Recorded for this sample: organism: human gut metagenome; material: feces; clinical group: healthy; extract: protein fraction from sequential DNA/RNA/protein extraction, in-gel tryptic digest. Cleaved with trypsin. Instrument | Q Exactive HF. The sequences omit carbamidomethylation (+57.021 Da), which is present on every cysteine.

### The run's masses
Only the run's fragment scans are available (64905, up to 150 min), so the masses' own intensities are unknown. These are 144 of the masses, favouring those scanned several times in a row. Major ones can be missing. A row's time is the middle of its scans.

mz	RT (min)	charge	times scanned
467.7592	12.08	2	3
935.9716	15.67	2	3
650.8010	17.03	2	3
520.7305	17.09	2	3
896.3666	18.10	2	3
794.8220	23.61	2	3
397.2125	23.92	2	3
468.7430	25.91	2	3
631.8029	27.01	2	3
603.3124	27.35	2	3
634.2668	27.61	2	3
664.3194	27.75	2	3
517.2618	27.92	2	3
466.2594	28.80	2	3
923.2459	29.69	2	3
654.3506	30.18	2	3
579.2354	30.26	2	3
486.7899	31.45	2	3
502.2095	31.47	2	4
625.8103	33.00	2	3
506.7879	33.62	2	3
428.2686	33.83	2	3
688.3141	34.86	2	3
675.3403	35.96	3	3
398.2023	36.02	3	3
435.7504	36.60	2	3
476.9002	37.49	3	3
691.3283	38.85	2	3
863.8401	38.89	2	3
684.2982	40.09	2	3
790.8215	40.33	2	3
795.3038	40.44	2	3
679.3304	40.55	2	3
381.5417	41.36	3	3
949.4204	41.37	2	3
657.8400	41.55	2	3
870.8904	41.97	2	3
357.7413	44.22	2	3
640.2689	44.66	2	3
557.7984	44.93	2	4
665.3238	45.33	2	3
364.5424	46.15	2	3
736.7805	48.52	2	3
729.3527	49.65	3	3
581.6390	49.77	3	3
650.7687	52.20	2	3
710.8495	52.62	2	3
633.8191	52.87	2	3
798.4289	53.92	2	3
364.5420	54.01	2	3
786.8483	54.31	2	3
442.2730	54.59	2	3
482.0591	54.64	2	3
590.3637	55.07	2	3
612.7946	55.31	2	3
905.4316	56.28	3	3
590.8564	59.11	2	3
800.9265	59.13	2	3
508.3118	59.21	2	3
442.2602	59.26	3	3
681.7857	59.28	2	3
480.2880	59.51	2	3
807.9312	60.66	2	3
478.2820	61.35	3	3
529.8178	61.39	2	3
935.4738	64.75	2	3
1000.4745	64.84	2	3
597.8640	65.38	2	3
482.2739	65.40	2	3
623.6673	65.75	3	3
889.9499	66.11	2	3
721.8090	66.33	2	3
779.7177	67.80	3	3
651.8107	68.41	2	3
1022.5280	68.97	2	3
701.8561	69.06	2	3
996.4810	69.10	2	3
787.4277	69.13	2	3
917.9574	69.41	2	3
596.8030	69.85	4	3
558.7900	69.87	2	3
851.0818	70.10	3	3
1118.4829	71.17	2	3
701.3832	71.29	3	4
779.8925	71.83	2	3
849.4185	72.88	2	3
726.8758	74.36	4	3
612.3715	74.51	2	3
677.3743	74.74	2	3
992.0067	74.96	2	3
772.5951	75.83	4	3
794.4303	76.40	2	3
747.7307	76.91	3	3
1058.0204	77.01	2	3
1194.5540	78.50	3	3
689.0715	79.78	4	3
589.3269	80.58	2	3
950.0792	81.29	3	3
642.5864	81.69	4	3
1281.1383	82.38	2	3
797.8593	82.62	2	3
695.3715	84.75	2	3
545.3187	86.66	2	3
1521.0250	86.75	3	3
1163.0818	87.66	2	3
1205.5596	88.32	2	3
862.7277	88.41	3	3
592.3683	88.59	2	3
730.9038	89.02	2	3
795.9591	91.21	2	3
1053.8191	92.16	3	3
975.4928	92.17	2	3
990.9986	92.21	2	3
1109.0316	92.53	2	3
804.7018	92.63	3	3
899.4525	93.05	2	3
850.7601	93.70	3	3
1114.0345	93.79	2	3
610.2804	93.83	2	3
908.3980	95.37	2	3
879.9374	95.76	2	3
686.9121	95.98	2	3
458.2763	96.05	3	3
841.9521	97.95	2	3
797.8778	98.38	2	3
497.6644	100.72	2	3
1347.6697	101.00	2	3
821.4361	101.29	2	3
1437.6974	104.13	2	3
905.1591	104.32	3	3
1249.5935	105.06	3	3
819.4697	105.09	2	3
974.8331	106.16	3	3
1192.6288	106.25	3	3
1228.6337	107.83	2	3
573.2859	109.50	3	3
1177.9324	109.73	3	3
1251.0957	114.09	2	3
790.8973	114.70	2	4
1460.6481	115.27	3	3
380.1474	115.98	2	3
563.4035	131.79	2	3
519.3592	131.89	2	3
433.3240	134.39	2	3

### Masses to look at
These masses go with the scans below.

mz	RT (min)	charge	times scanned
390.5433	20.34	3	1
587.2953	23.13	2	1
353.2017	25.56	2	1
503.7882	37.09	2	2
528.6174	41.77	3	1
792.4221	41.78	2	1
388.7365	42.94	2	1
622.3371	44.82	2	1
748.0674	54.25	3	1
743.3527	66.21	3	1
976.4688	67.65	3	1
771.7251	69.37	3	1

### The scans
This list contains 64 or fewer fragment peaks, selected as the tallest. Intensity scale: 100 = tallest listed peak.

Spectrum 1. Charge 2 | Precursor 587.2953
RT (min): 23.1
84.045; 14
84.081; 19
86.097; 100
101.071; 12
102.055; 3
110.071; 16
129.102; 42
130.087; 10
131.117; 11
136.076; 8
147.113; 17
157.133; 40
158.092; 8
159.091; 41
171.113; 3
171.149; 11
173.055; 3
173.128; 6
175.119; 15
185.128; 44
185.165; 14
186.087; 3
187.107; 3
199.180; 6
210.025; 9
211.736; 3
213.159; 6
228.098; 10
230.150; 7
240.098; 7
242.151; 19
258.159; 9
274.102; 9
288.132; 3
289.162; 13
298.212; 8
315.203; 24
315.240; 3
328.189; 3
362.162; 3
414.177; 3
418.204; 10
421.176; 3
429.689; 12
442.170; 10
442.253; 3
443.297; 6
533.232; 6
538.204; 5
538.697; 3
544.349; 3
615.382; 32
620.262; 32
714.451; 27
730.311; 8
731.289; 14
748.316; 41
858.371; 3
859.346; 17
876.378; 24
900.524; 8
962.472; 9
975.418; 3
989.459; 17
Leading candidate: ALLQQSDENR
Confidence: 99%
Could also be: n/a
Peak labels:
84.045; 14 E-H2O immonium
84.081; 19 none
86.097; 100 L/I immonium
101.071; 12 Q immonium
102.055; 3 E immonium
110.071; 16 none
129.102; 42 none
130.087; 10 none
131.117; 11 none
136.076; 8 none
147.113; 17 none
157.133; 40 a2
158.092; 8 y1-NH3
159.091; 41 none
171.113; 3 none
171.149; 11 none
173.055; 3 none
173.128; 6 none
175.119; 15 y1
185.128; 44 b2
185.165; 14 none
186.087; 3 none
187.107; 3 none
199.180; 6 none
210.025; 9 none
211.736; 3 none
213.159; 6 none
228.098; 10 none
230.150; 7 none
240.098; 7 none
242.151; 19 internal-LQ
258.159; 9 none
274.102; 9 none
288.132; 3 none
289.162; 13 y2
298.212; 8 b3
315.203; 24 none
315.240; 3 none
328.189; 3 none
362.162; 3 none
414.177; 3 none
418.204; 10 y3
421.176; 3 none
429.689; 12 y7-H2O²⁺
442.170; 10 none
442.253; 3 none
443.297; 6 none
533.232; 6 y4
538.204; 5 none
538.697; 3 none
544.349; 3 none
615.382; 32 none
620.262; 32 y5
714.451; 27 none
730.311; 8 y6-H2O
731.289; 14 y6-NH3
748.316; 41 y6
858.371; 3 y7-H2O
859.346; 17 y7-NH3
876.378; 24 y7
900.524; 8 none
962.472; 9 none
975.418; 3 none
989.459; 17 y8

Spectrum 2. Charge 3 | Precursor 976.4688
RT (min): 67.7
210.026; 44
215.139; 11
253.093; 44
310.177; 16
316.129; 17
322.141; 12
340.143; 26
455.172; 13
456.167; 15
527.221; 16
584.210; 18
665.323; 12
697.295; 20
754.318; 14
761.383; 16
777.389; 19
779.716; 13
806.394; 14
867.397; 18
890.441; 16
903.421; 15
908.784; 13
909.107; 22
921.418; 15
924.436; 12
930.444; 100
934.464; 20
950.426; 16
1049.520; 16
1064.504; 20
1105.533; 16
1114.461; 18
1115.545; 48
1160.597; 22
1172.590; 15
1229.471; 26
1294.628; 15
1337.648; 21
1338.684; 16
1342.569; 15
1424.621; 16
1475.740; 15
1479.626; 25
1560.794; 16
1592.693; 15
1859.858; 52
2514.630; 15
Leading candidate: AMHDELGITVPVALHLDHGTYEGCYK at M+1
Confidence: 99%
Could also be: n/a
Peak labels:
210.026; 44 none
215.139; 11 internal-IT
253.093; 44 internal-HD
310.177; 16 y2
316.129; 17 none
322.141; 12 internal-GTY
340.143; 26 b3
455.172; 13 b4
456.167; 15 none
527.221; 16 y4
584.210; 18 b5
665.323; 12 none
697.295; 20 b6
754.318; 14 b7
761.383; 16 none
777.389; 19 none
779.716; 13 none
806.394; 14 none
867.397; 18 b8
890.441; 16 none
903.421; 15 none
908.784; 13 none
909.107; 22 none
921.418; 15 y16-H2O²⁺
924.436; 12 none
930.444; 100 y16²⁺
934.464; 20 none
950.426; 16 b9-H2O
1049.520; 16 b10-H2O
1064.504; 20 none
1105.533; 16 none
1114.461; 18 y9
1115.545; 48 y20²⁺
1160.597; 22 none
1172.590; 15 none
1229.471; 26 y10
1294.628; 15 none
1337.648; 21 none
1338.684; 16 none
1342.569; 15 y11
1424.621; 16 none
1475.740; 15 none
1479.626; 25 y12
1560.794; 16 none
1592.693; 15 y13
1859.858; 52 y16
2514.630; 15 none

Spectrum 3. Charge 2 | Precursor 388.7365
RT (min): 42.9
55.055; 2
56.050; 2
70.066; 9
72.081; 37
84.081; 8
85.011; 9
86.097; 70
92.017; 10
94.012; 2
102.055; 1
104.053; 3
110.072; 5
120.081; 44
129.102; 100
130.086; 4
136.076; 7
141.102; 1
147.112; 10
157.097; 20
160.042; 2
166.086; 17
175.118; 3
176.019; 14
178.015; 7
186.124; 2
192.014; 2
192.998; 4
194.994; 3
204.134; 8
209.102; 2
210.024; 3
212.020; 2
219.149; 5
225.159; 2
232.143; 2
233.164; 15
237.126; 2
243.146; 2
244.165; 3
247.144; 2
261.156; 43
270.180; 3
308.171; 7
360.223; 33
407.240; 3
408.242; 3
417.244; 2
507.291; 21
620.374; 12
Leading candidate: GVLFVGGK
Confidence: 99%
Could also be: n/a
Peak labels:
55.055; 2 none
56.050; 2 none
70.066; 9 none
72.081; 37 V immonium
84.081; 8 K-NH3 immonium
85.011; 9 none
86.097; 70 L/I immonium
92.017; 10 none
94.012; 2 none
102.055; 1 none
104.053; 3 none
110.072; 5 none
120.081; 44 F immonium
129.102; 100 a2
130.086; 4 y1-NH3
136.076; 7 none
141.102; 1 none
147.112; 10 y1
157.097; 20 b2
160.042; 2 none
166.086; 17 none
175.118; 3 none
176.019; 14 none
178.015; 7 none
186.124; 2 y2-H2O
192.014; 2 none
192.998; 4 none
194.994; 3 none
204.134; 8 y2
209.102; 2 none
210.024; 3 none
212.020; 2 none
219.149; 5 internal-FV-CO
225.159; 2 none
232.143; 2 none
233.164; 15 none
237.126; 2 none
243.146; 2 y3-H2O
244.165; 3 none
247.144; 2 internal-FV
261.156; 43 y3
270.180; 3 b3
308.171; 7 none
360.223; 33 y4
407.240; 3 none
408.242; 3 none
417.244; 2 b4
507.291; 21 y5
620.374; 12 y6

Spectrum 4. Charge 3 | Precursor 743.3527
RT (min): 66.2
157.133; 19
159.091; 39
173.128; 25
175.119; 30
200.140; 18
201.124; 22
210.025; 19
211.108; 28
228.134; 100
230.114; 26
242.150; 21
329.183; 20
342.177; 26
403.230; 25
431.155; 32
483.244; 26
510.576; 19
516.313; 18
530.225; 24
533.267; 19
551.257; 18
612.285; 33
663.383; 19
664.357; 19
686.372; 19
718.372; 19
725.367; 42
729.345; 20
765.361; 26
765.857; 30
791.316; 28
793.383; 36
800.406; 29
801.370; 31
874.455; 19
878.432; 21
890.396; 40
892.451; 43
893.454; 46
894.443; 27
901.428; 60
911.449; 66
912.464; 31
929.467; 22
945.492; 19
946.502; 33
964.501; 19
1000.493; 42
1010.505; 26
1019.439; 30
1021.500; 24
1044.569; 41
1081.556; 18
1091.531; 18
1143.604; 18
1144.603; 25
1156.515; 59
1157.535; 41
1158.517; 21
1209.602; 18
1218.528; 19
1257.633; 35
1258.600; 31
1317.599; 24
Leading candidate: ARDFDDAVEQAVWLEHGNR
Confidence: 99%
Could also be: n/a
Peak labels:
157.133; 19 none
159.091; 39 W immonium
173.128; 25 none
175.119; 30 y1
200.140; 18 none
201.124; 22 none
210.025; 19 none
211.108; 28 none
228.134; 100 none
230.114; 26 none
242.150; 21 none
329.183; 20 none
342.177; 26 none
403.230; 25 none
431.155; 32 none
483.244; 26 y4
510.576; 19 none
516.313; 18 none
530.225; 24 none
533.267; 19 none
551.257; 18 none
612.285; 33 y5
663.383; 19 none
664.357; 19 none
686.372; 19 none
718.372; 19 none
725.367; 42 y6
729.345; 20 none
765.361; 26 none
765.857; 30 none
791.316; 28 none
793.383; 36 none
800.406; 29 none
801.370; 31 none
874.455; 19 none
878.432; 21 none
890.396; 40 b8
892.451; 43 none
893.454; 46 y7-H2O
894.443; 27 none
901.428; 60 none
911.449; 66 y7
912.464; 31 none
929.467; 22 none
945.492; 19 none
946.502; 33 none
964.501; 19 none
1000.493; 42 none
1010.505; 26 y8
1019.439; 30 b9
1021.500; 24 none
1044.569; 41 none
1081.556; 18 y9
1091.531; 18 none
1143.604; 18 none
1144.603; 25 none
1156.515; 59 none
1157.535; 41 none
1158.517; 21 none
1209.602; 18 y10
1218.528; 19 b11
1257.633; 35 none
1258.600; 31 none
1317.599; 24 b12
Probably mixed in: LGEHNIEVLEGNEQFINAAK (3+, m/z 742.37): y4 403.230, y5 516.313, b5 551.257, y6 663.383, b7 793.383, b8 892.451

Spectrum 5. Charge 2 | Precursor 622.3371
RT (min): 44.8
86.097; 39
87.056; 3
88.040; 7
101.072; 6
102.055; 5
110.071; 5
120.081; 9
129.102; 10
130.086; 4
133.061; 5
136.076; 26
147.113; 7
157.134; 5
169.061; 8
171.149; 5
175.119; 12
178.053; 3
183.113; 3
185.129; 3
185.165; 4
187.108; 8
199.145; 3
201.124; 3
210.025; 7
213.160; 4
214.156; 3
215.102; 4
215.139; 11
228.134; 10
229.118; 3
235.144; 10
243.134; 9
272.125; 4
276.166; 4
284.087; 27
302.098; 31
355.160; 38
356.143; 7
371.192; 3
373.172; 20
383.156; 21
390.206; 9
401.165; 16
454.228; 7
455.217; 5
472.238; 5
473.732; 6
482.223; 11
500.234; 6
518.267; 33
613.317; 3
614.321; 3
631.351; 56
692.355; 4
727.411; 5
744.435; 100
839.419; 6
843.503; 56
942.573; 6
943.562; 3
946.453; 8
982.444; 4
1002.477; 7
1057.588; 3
Leading candidate: EGDVVLLQNTR
Confidence: 99%
Could also be: n/a
Peak labels:
86.097; 39 L/I immonium
87.056; 3 N immonium
88.040; 7 D immonium
101.072; 6 Q immonium
102.055; 5 a1
110.071; 5 none
120.081; 9 none
129.102; 10 none
130.086; 4 none
133.061; 5 none
136.076; 26 none
147.113; 7 none
157.134; 5 none
169.061; 8 b2-H2O
171.149; 5 internal-VV-CO
175.119; 12 y1
178.053; 3 none
183.113; 3 none
185.129; 3 none
185.165; 4 internal-VL-CO
187.108; 8 internal-DV-CO
199.145; 3 internal-VV
201.124; 3 none
210.025; 7 none
213.160; 4 internal-VL
214.156; 3 none
215.102; 4 internal-DV
215.139; 11 none
228.134; 10 none
229.118; 3 none
235.144; 10 none
243.134; 9 none
272.125; 4 internal-GDV
276.166; 4 y2
284.087; 27 b3-H2O
302.098; 31 b3
355.160; 38 none
356.143; 7 none
371.192; 3 internal-GDVV
373.172; 20 a4
383.156; 21 b4-H2O
390.206; 9 y3
401.165; 16 b4
454.228; 7 none
455.217; 5 none
472.238; 5 a5
473.732; 6 none
482.223; 11 b5-H2O
500.234; 6 b5
518.267; 33 y4
613.317; 3 b6
614.321; 3 y5-NH3
631.351; 56 y5
692.355; 4 none
727.411; 5 y6-NH3
744.435; 100 y6
839.419; 6 none
843.503; 56 y7
942.573; 6 y8
943.562; 3 none
946.453; 8 none
982.444; 4 none
1002.477; 7 none
1057.588; 3 none

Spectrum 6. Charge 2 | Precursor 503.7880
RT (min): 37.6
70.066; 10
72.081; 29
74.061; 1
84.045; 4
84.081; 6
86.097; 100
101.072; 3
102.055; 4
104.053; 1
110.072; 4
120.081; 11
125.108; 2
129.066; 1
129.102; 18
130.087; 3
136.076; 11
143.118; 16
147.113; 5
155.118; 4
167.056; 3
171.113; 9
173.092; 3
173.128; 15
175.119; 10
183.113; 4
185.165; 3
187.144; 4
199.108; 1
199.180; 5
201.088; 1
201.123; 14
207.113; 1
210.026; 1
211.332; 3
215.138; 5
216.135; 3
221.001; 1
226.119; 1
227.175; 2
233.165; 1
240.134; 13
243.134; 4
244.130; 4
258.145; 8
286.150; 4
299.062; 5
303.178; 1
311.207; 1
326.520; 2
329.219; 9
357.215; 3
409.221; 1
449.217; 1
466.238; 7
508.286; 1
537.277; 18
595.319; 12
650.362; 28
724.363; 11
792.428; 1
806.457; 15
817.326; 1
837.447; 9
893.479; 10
Leading candidate: LSGVIAYQR
Confidence: 99%
Could also be: n/a
Peak labels:
70.066; 10 none
72.081; 29 V immonium
74.061; 1 none
84.045; 4 Q-NH3 immonium
84.081; 6 none
86.097; 100 L/I immonium
101.072; 3 Q immonium
102.055; 4 none
104.053; 1 none
110.072; 4 none
120.081; 11 none
125.108; 2 none
129.066; 1 none
129.102; 18 none
130.087; 3 none
136.076; 11 Y immonium
143.118; 16 none
147.113; 5 none
155.118; 4 none
167.056; 3 none
171.113; 9 none
173.092; 3 none
173.128; 15 a2
175.119; 10 y1
183.113; 4 b2-H2O
185.165; 3 none
187.144; 4 none
199.108; 1 none
199.180; 5 none
201.088; 1 none
201.123; 14 b2
207.113; 1 none
210.026; 1 none
211.332; 3 none
215.138; 5 none
216.135; 3 none
221.001; 1 none
226.119; 1 internal-SGV-H2O
227.175; 2 none
233.165; 1 none
240.134; 13 b3-H2O
243.134; 4 none
244.130; 4 internal-SGV
258.145; 8 b3
286.150; 4 y2-NH3
299.062; 5 none
303.178; 1 y2
311.207; 1 none
326.520; 2 none
329.219; 9 a4
357.215; 3 b4
409.221; 1 none
449.217; 1 y3-NH3
466.238; 7 y3
508.286; 1 none
537.277; 18 y4
595.319; 12 none
650.362; 28 y5
724.363; 11 none
792.428; 1 none
806.457; 15 y7
817.326; 1 none
837.447; 9 none
893.479; 10 y8

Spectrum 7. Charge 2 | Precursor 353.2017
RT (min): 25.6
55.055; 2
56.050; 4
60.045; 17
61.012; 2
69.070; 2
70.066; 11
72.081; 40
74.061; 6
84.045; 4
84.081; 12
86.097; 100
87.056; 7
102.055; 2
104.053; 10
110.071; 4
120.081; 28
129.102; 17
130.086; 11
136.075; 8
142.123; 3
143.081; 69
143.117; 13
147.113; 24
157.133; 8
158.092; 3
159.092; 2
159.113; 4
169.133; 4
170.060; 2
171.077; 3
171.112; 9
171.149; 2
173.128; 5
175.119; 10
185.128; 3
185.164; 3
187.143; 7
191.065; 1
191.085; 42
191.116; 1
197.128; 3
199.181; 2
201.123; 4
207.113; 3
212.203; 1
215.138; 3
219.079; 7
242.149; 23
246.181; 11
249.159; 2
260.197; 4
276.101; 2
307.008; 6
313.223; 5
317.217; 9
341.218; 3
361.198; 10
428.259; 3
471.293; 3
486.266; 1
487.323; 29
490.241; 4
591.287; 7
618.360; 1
Leading candidate: SMGIAVK
Confidence: 80%
Could also be: n/a
Peak labels:
55.055; 2 none
56.050; 4 none
60.045; 17 a1
61.012; 2 none
69.070; 2 none
70.066; 11 none
72.081; 40 V immonium
74.061; 6 none
84.045; 4 none
84.081; 12 K-NH3 immonium
86.097; 100 L/I immonium
87.056; 7 none
102.055; 2 none
104.053; 10 M immonium
110.071; 4 none
120.081; 28 none
129.102; 17 y1-H2O
130.086; 11 y1-NH3
136.075; 8 none
142.123; 3 none
143.081; 69 none
143.117; 13 internal-GI-CO
147.113; 24 y1
157.133; 8 internal-IA-CO
158.092; 3 none
159.092; 2 none
159.113; 4 none
169.133; 4 none
170.060; 2 none
171.077; 3 none
171.112; 9 internal-GI
171.149; 2 none
173.128; 5 none
175.119; 10 none
185.128; 3 internal-IA
185.164; 3 none
187.143; 7 none
191.065; 1 none
191.085; 42 a2
191.116; 1 none
197.128; 3 none
199.181; 2 none
201.123; 4 none
207.113; 3 none
212.203; 1 none
215.138; 3 none
219.079; 7 b2
242.149; 23 internal-GIA
246.181; 11 y2
249.159; 2 none
260.197; 4 none
276.101; 2 b3
307.008; 6 none
313.223; 5 none
317.217; 9 y3
341.218; 3 internal-GIAV
361.198; 10 none
428.259; 3 none
471.293; 3 none
486.266; 1 none
487.323; 29 y5
490.241; 4 none
591.287; 7 none
618.360; 1 y6

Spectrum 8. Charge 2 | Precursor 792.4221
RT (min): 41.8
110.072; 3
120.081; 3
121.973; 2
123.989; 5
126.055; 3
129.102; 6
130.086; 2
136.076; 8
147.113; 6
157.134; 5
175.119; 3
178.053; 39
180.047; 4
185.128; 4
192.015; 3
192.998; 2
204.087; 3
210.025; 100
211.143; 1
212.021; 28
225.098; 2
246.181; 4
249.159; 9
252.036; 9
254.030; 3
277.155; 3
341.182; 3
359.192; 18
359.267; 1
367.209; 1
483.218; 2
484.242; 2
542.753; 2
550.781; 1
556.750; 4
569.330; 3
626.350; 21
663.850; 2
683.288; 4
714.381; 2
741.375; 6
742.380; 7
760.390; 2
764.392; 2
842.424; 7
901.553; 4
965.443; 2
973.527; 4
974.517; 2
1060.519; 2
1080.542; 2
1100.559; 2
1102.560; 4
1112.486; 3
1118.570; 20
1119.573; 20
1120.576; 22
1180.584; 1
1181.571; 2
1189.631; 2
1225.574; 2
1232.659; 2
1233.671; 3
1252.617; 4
Leading candidate: VASHCQPGQFIIVK
Confidence: 90%
Could also be: n/a
Peak labels:
110.072; 3 H immonium
120.081; 3 F immonium
121.973; 2 none
123.989; 5 none
126.055; 3 none
129.102; 6 y1-H2O
130.086; 2 y1-NH3
136.076; 8 none
147.113; 6 y1
157.134; 5 none
175.119; 3 none
178.053; 39 none
180.047; 4 none
185.128; 4 none
192.015; 3 none
192.998; 2 none
204.087; 3 none
210.025; 100 none
211.143; 1 none
212.021; 28 none
225.098; 2 none
246.181; 4 y2
249.159; 9 none
252.036; 9 none
254.030; 3 none
277.155; 3 none
341.182; 3 none
359.192; 18 none
359.267; 1 y3
367.209; 1 none
483.218; 2 b9²⁺
484.242; 2 none
542.753; 2 none
550.781; 1 none
556.750; 4 b10²⁺
569.330; 3 none
626.350; 21 none
663.850; 2 y11²⁺
683.288; 4 b6
714.381; 2 none
741.375; 6 none
742.380; 7 none
760.390; 2 none
764.392; 2 none
842.424; 7 none
901.553; 4 y8
965.443; 2 b9
973.527; 4 none
974.517; 2 none
1060.519; 2 none
1080.542; 2 none
1100.559; 2 none
1102.560; 4 none
1112.486; 3 b10
1118.570; 20 none
1119.573; 20 none
1120.576; 22 none
1180.584; 1 none
1181.571; 2 none
1189.631; 2 y10
1225.574; 2 b11
1232.659; 2 none
1233.671; 3 none
1252.617; 4 none

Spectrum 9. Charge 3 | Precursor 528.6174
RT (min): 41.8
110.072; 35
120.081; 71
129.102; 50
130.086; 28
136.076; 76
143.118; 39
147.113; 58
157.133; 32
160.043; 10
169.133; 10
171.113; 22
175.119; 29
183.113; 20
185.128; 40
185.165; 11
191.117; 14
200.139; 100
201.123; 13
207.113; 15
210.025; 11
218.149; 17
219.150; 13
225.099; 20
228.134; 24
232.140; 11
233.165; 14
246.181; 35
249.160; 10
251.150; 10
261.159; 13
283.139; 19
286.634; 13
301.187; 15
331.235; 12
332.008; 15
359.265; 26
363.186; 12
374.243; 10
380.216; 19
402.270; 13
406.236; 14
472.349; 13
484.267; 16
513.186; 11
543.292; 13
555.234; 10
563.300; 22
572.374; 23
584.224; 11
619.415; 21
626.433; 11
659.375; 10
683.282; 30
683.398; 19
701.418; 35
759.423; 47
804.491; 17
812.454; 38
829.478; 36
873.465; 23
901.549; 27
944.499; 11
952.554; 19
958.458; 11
Same neutral mass as scan 8, at another charge and at about the same time. The peaks in common include that scan's y1, y2, y3 and y8.
Leading candidate: VASHCQPGQFIIVK
Confidence: 99%
Could also be: n/a
Peak labels:
110.072; 35 H immonium
120.081; 71 F immonium
129.102; 50 y1-H2O
130.086; 28 y1-NH3
136.076; 76 none
143.118; 39 a2
147.113; 58 y1
157.133; 32 none
160.043; 10 none
169.133; 10 none
171.113; 22 b2
175.119; 29 none
183.113; 20 none
185.128; 40 none
185.165; 11 none
191.117; 14 none
200.139; 100 none
201.123; 13 none
207.113; 15 none
210.025; 11 none
218.149; 17 none
219.150; 13 none
225.099; 20 none
228.134; 24 none
232.140; 11 none
233.165; 14 none
246.181; 35 y2
249.160; 10 none
251.150; 10 none
261.159; 13 none
283.139; 19 internal-QPG
286.634; 13 none
301.187; 15 none
331.235; 12 none
332.008; 15 none
359.265; 26 y3
363.186; 12 none
374.243; 10 y6²⁺
380.216; 19 none
402.270; 13 none
406.236; 14 none
472.349; 13 y4
484.267; 16 none
513.186; 11 internal-SHCQ
543.292; 13 internal-PGQFI
555.234; 10 b5
563.300; 22 none
572.374; 23 none
584.224; 11 none
619.415; 21 y5
626.433; 11 none
659.375; 10 none
683.282; 30 none
683.398; 19 none
701.418; 35 none
759.423; 47 none
804.491; 17 y7
812.454; 38 none
829.478; 36 none
873.465; 23 none
901.549; 27 y8
944.499; 11 none
952.554; 19 none
958.458; 11 none
Probably mixed in: NLQEGIALAK (2+, m/z 528.81): y2 218.149, b2 228.134, y3 331.235, y4 402.270, y6 572.374, y7 701.418, y8 829.478

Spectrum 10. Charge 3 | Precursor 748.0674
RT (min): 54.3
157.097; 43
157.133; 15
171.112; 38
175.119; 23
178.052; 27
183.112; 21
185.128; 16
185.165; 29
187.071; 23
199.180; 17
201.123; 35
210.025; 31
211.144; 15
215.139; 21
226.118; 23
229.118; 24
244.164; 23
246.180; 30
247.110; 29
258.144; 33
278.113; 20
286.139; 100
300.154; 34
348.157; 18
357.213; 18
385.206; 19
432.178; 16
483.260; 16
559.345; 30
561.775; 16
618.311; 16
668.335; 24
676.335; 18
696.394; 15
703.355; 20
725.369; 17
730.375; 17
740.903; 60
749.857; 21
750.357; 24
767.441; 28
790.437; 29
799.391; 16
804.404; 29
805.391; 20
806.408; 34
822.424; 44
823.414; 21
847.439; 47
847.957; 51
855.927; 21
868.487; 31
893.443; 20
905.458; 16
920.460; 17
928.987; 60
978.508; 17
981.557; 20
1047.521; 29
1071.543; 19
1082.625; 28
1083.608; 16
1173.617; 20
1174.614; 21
Leading candidate: VGEVYNVGGHNERPNIFIVK at M+1
Confidence: 90%
Could also be: n/a
Peak labels:
157.097; 43 b2
157.133; 15 none
171.112; 38 none
175.119; 23 none
178.052; 27 none
183.112; 21 none
185.128; 16 none
185.165; 29 none
187.071; 23 none
199.180; 17 none
201.123; 35 none
210.025; 31 none
211.144; 15 none
215.139; 21 none
226.118; 23 none
229.118; 24 none
244.164; 23 none
246.180; 30 y2
247.110; 29 none
258.144; 33 a3
278.113; 20 none
286.139; 100 b3
300.154; 34 none
348.157; 18 none
357.213; 18 a4
385.206; 19 b4
432.178; 16 none
483.260; 16 none
559.345; 30 none
561.775; 16 none
618.311; 16 none
668.335; 24 none
676.335; 18 none
696.394; 15 none
703.355; 20 none
725.369; 17 none
730.375; 17 none
740.903; 60 y13²⁺
749.857; 21 none
750.357; 24 none
767.441; 28 none
790.437; 29 y14²⁺
799.391; 16 none
804.404; 29 none
805.391; 20 none
806.408; 34 none
822.424; 44 none
823.414; 21 none
847.439; 47 none
847.957; 51 none
855.927; 21 none
868.487; 31 none
893.443; 20 none
905.458; 16 none
920.460; 17 none
928.987; 60 y16²⁺
978.508; 17 none
981.557; 20 none
1047.521; 29 none
1071.543; 19 none
1082.625; 28 none
1083.608; 16 none
1173.617; 20 none
1174.614; 21 none

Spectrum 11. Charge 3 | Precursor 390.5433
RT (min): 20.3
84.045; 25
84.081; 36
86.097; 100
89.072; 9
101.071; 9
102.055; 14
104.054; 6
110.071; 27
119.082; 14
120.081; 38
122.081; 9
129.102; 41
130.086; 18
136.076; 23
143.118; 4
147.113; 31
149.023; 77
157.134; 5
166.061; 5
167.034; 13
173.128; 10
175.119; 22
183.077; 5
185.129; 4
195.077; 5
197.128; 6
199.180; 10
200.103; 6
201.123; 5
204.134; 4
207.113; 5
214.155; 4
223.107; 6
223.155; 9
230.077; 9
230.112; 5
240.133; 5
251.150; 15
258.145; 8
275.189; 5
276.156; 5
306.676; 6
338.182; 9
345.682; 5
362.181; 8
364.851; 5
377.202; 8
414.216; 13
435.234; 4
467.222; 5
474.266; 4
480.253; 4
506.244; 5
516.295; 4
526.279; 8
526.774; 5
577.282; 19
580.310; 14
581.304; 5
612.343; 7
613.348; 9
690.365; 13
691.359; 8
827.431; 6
Leading candidate: TQLHIAETEK
Confidence: 99%
Could also be: n/a
Peak labels:
84.045; 25 E-H2O immonium
84.081; 36 K-NH3 immonium
86.097; 100 L/I immonium
89.072; 9 none
101.071; 9 Q immonium
102.055; 14 E immonium
104.054; 6 none
110.071; 27 H immonium
119.082; 14 none
120.081; 38 none
122.081; 9 none
129.102; 41 y1-H2O
130.086; 18 y1-NH3
136.076; 23 none
143.118; 4 none
147.113; 31 y1
149.023; 77 none
157.134; 5 none
166.061; 5 none
167.034; 13 none
173.128; 10 none
175.119; 22 none
183.077; 5 none
185.129; 4 none
195.077; 5 none
197.128; 6 none
199.180; 10 none
200.103; 6 none
201.123; 5 none
204.134; 4 none
207.113; 5 none
214.155; 4 none
223.107; 6 none
223.155; 9 none
230.077; 9 none
230.112; 5 b2
240.133; 5 none
251.150; 15 none
258.145; 8 y2-H2O
275.189; 5 none
276.156; 5 y2
306.676; 6 none
338.182; 9 none
345.682; 5 none
362.181; 8 none
364.851; 5 none
377.202; 8 y3
414.216; 13 y7²⁺
435.234; 4 none
467.222; 5 none
474.266; 4 none
480.253; 4 b4
506.244; 5 y4
516.295; 4 none
526.279; 8 y9-NH3²⁺
526.774; 5 none
577.282; 19 y5
580.310; 14 none
581.304; 5 none
612.343; 7 none
613.348; 9 none
690.365; 13 y6
691.359; 8 none
827.431; 6 y7

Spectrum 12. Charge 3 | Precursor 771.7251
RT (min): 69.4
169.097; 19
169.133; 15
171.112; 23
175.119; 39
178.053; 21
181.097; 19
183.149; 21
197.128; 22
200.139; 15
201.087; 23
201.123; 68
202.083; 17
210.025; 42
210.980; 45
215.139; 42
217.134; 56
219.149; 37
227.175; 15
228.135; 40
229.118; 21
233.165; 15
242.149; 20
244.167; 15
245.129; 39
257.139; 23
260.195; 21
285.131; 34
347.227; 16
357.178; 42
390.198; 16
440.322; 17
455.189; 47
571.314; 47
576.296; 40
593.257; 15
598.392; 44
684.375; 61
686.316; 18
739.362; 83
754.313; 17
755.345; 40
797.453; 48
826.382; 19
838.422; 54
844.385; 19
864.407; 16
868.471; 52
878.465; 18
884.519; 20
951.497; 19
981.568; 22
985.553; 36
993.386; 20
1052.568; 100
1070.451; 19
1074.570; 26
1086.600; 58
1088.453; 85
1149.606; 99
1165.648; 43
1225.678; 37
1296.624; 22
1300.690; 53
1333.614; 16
Leading candidate: HFSISNSAEDPFIAIHAESKL
Confidence: 99%
Could also be: n/a
Peak labels:
169.097; 19 none
169.133; 15 none
171.112; 23 none
175.119; 39 none
178.053; 21 none
181.097; 19 none
183.149; 21 none
197.128; 22 none
200.139; 15 none
201.087; 23 none
201.123; 68 none
202.083; 17 none
210.025; 42 none
210.980; 45 none
215.139; 42 none
217.134; 56 none
219.149; 37 none
227.175; 15 none
228.135; 40 none
229.118; 21 none
233.165; 15 none
242.149; 20 none
244.167; 15 none
245.129; 39 none
257.139; 23 a2
260.195; 21 y2
285.131; 34 b2
347.227; 16 y3
357.178; 42 none
390.198; 16 none
440.322; 17 none
455.189; 47 none
571.314; 47 none
576.296; 40 none
593.257; 15 b11²⁺
598.392; 44 none
684.375; 61 y6
686.316; 18 b6
739.362; 83 none
754.313; 17 none
755.345; 40 b7-H2O
797.453; 48 y7
826.382; 19 b8-H2O
838.422; 54 none
844.385; 19 b8
864.407; 16 none
868.471; 52 y8
878.465; 18 none
884.519; 20 none
951.497; 19 none
981.568; 22 y9
985.553; 36 none
993.386; 20 none
1052.568; 100 none
1070.451; 19 b10-H2O
1074.570; 26 none
1086.600; 58 none
1088.453; 85 b10
1149.606; 99 none
1165.648; 43 none
1225.678; 37 y11
1296.624; 22 none
1300.690; 53 none
1333.614; 16 none

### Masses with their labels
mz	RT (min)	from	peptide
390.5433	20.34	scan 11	TQLHIAETEK
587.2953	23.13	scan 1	ALLQQSDENR
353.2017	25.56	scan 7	SMGIAVK (uncertain)
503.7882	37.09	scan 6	LSGVIAYQR
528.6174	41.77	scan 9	VASHCQPGQFIIVK
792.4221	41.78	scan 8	VASHCQPGQFIIVK
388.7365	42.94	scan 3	GVLFVGGK
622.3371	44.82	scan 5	EGDVVLLQNTR
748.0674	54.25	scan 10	VGEVYNVGGHNERPNIFIVK at M+1
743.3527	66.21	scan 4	ARDFDDAVEQAVWLEHGNR
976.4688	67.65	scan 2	AMHDELGITVPVALHLDHGTYEGCYK at M+1
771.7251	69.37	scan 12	HFSISNSAEDPFIAIHAESKL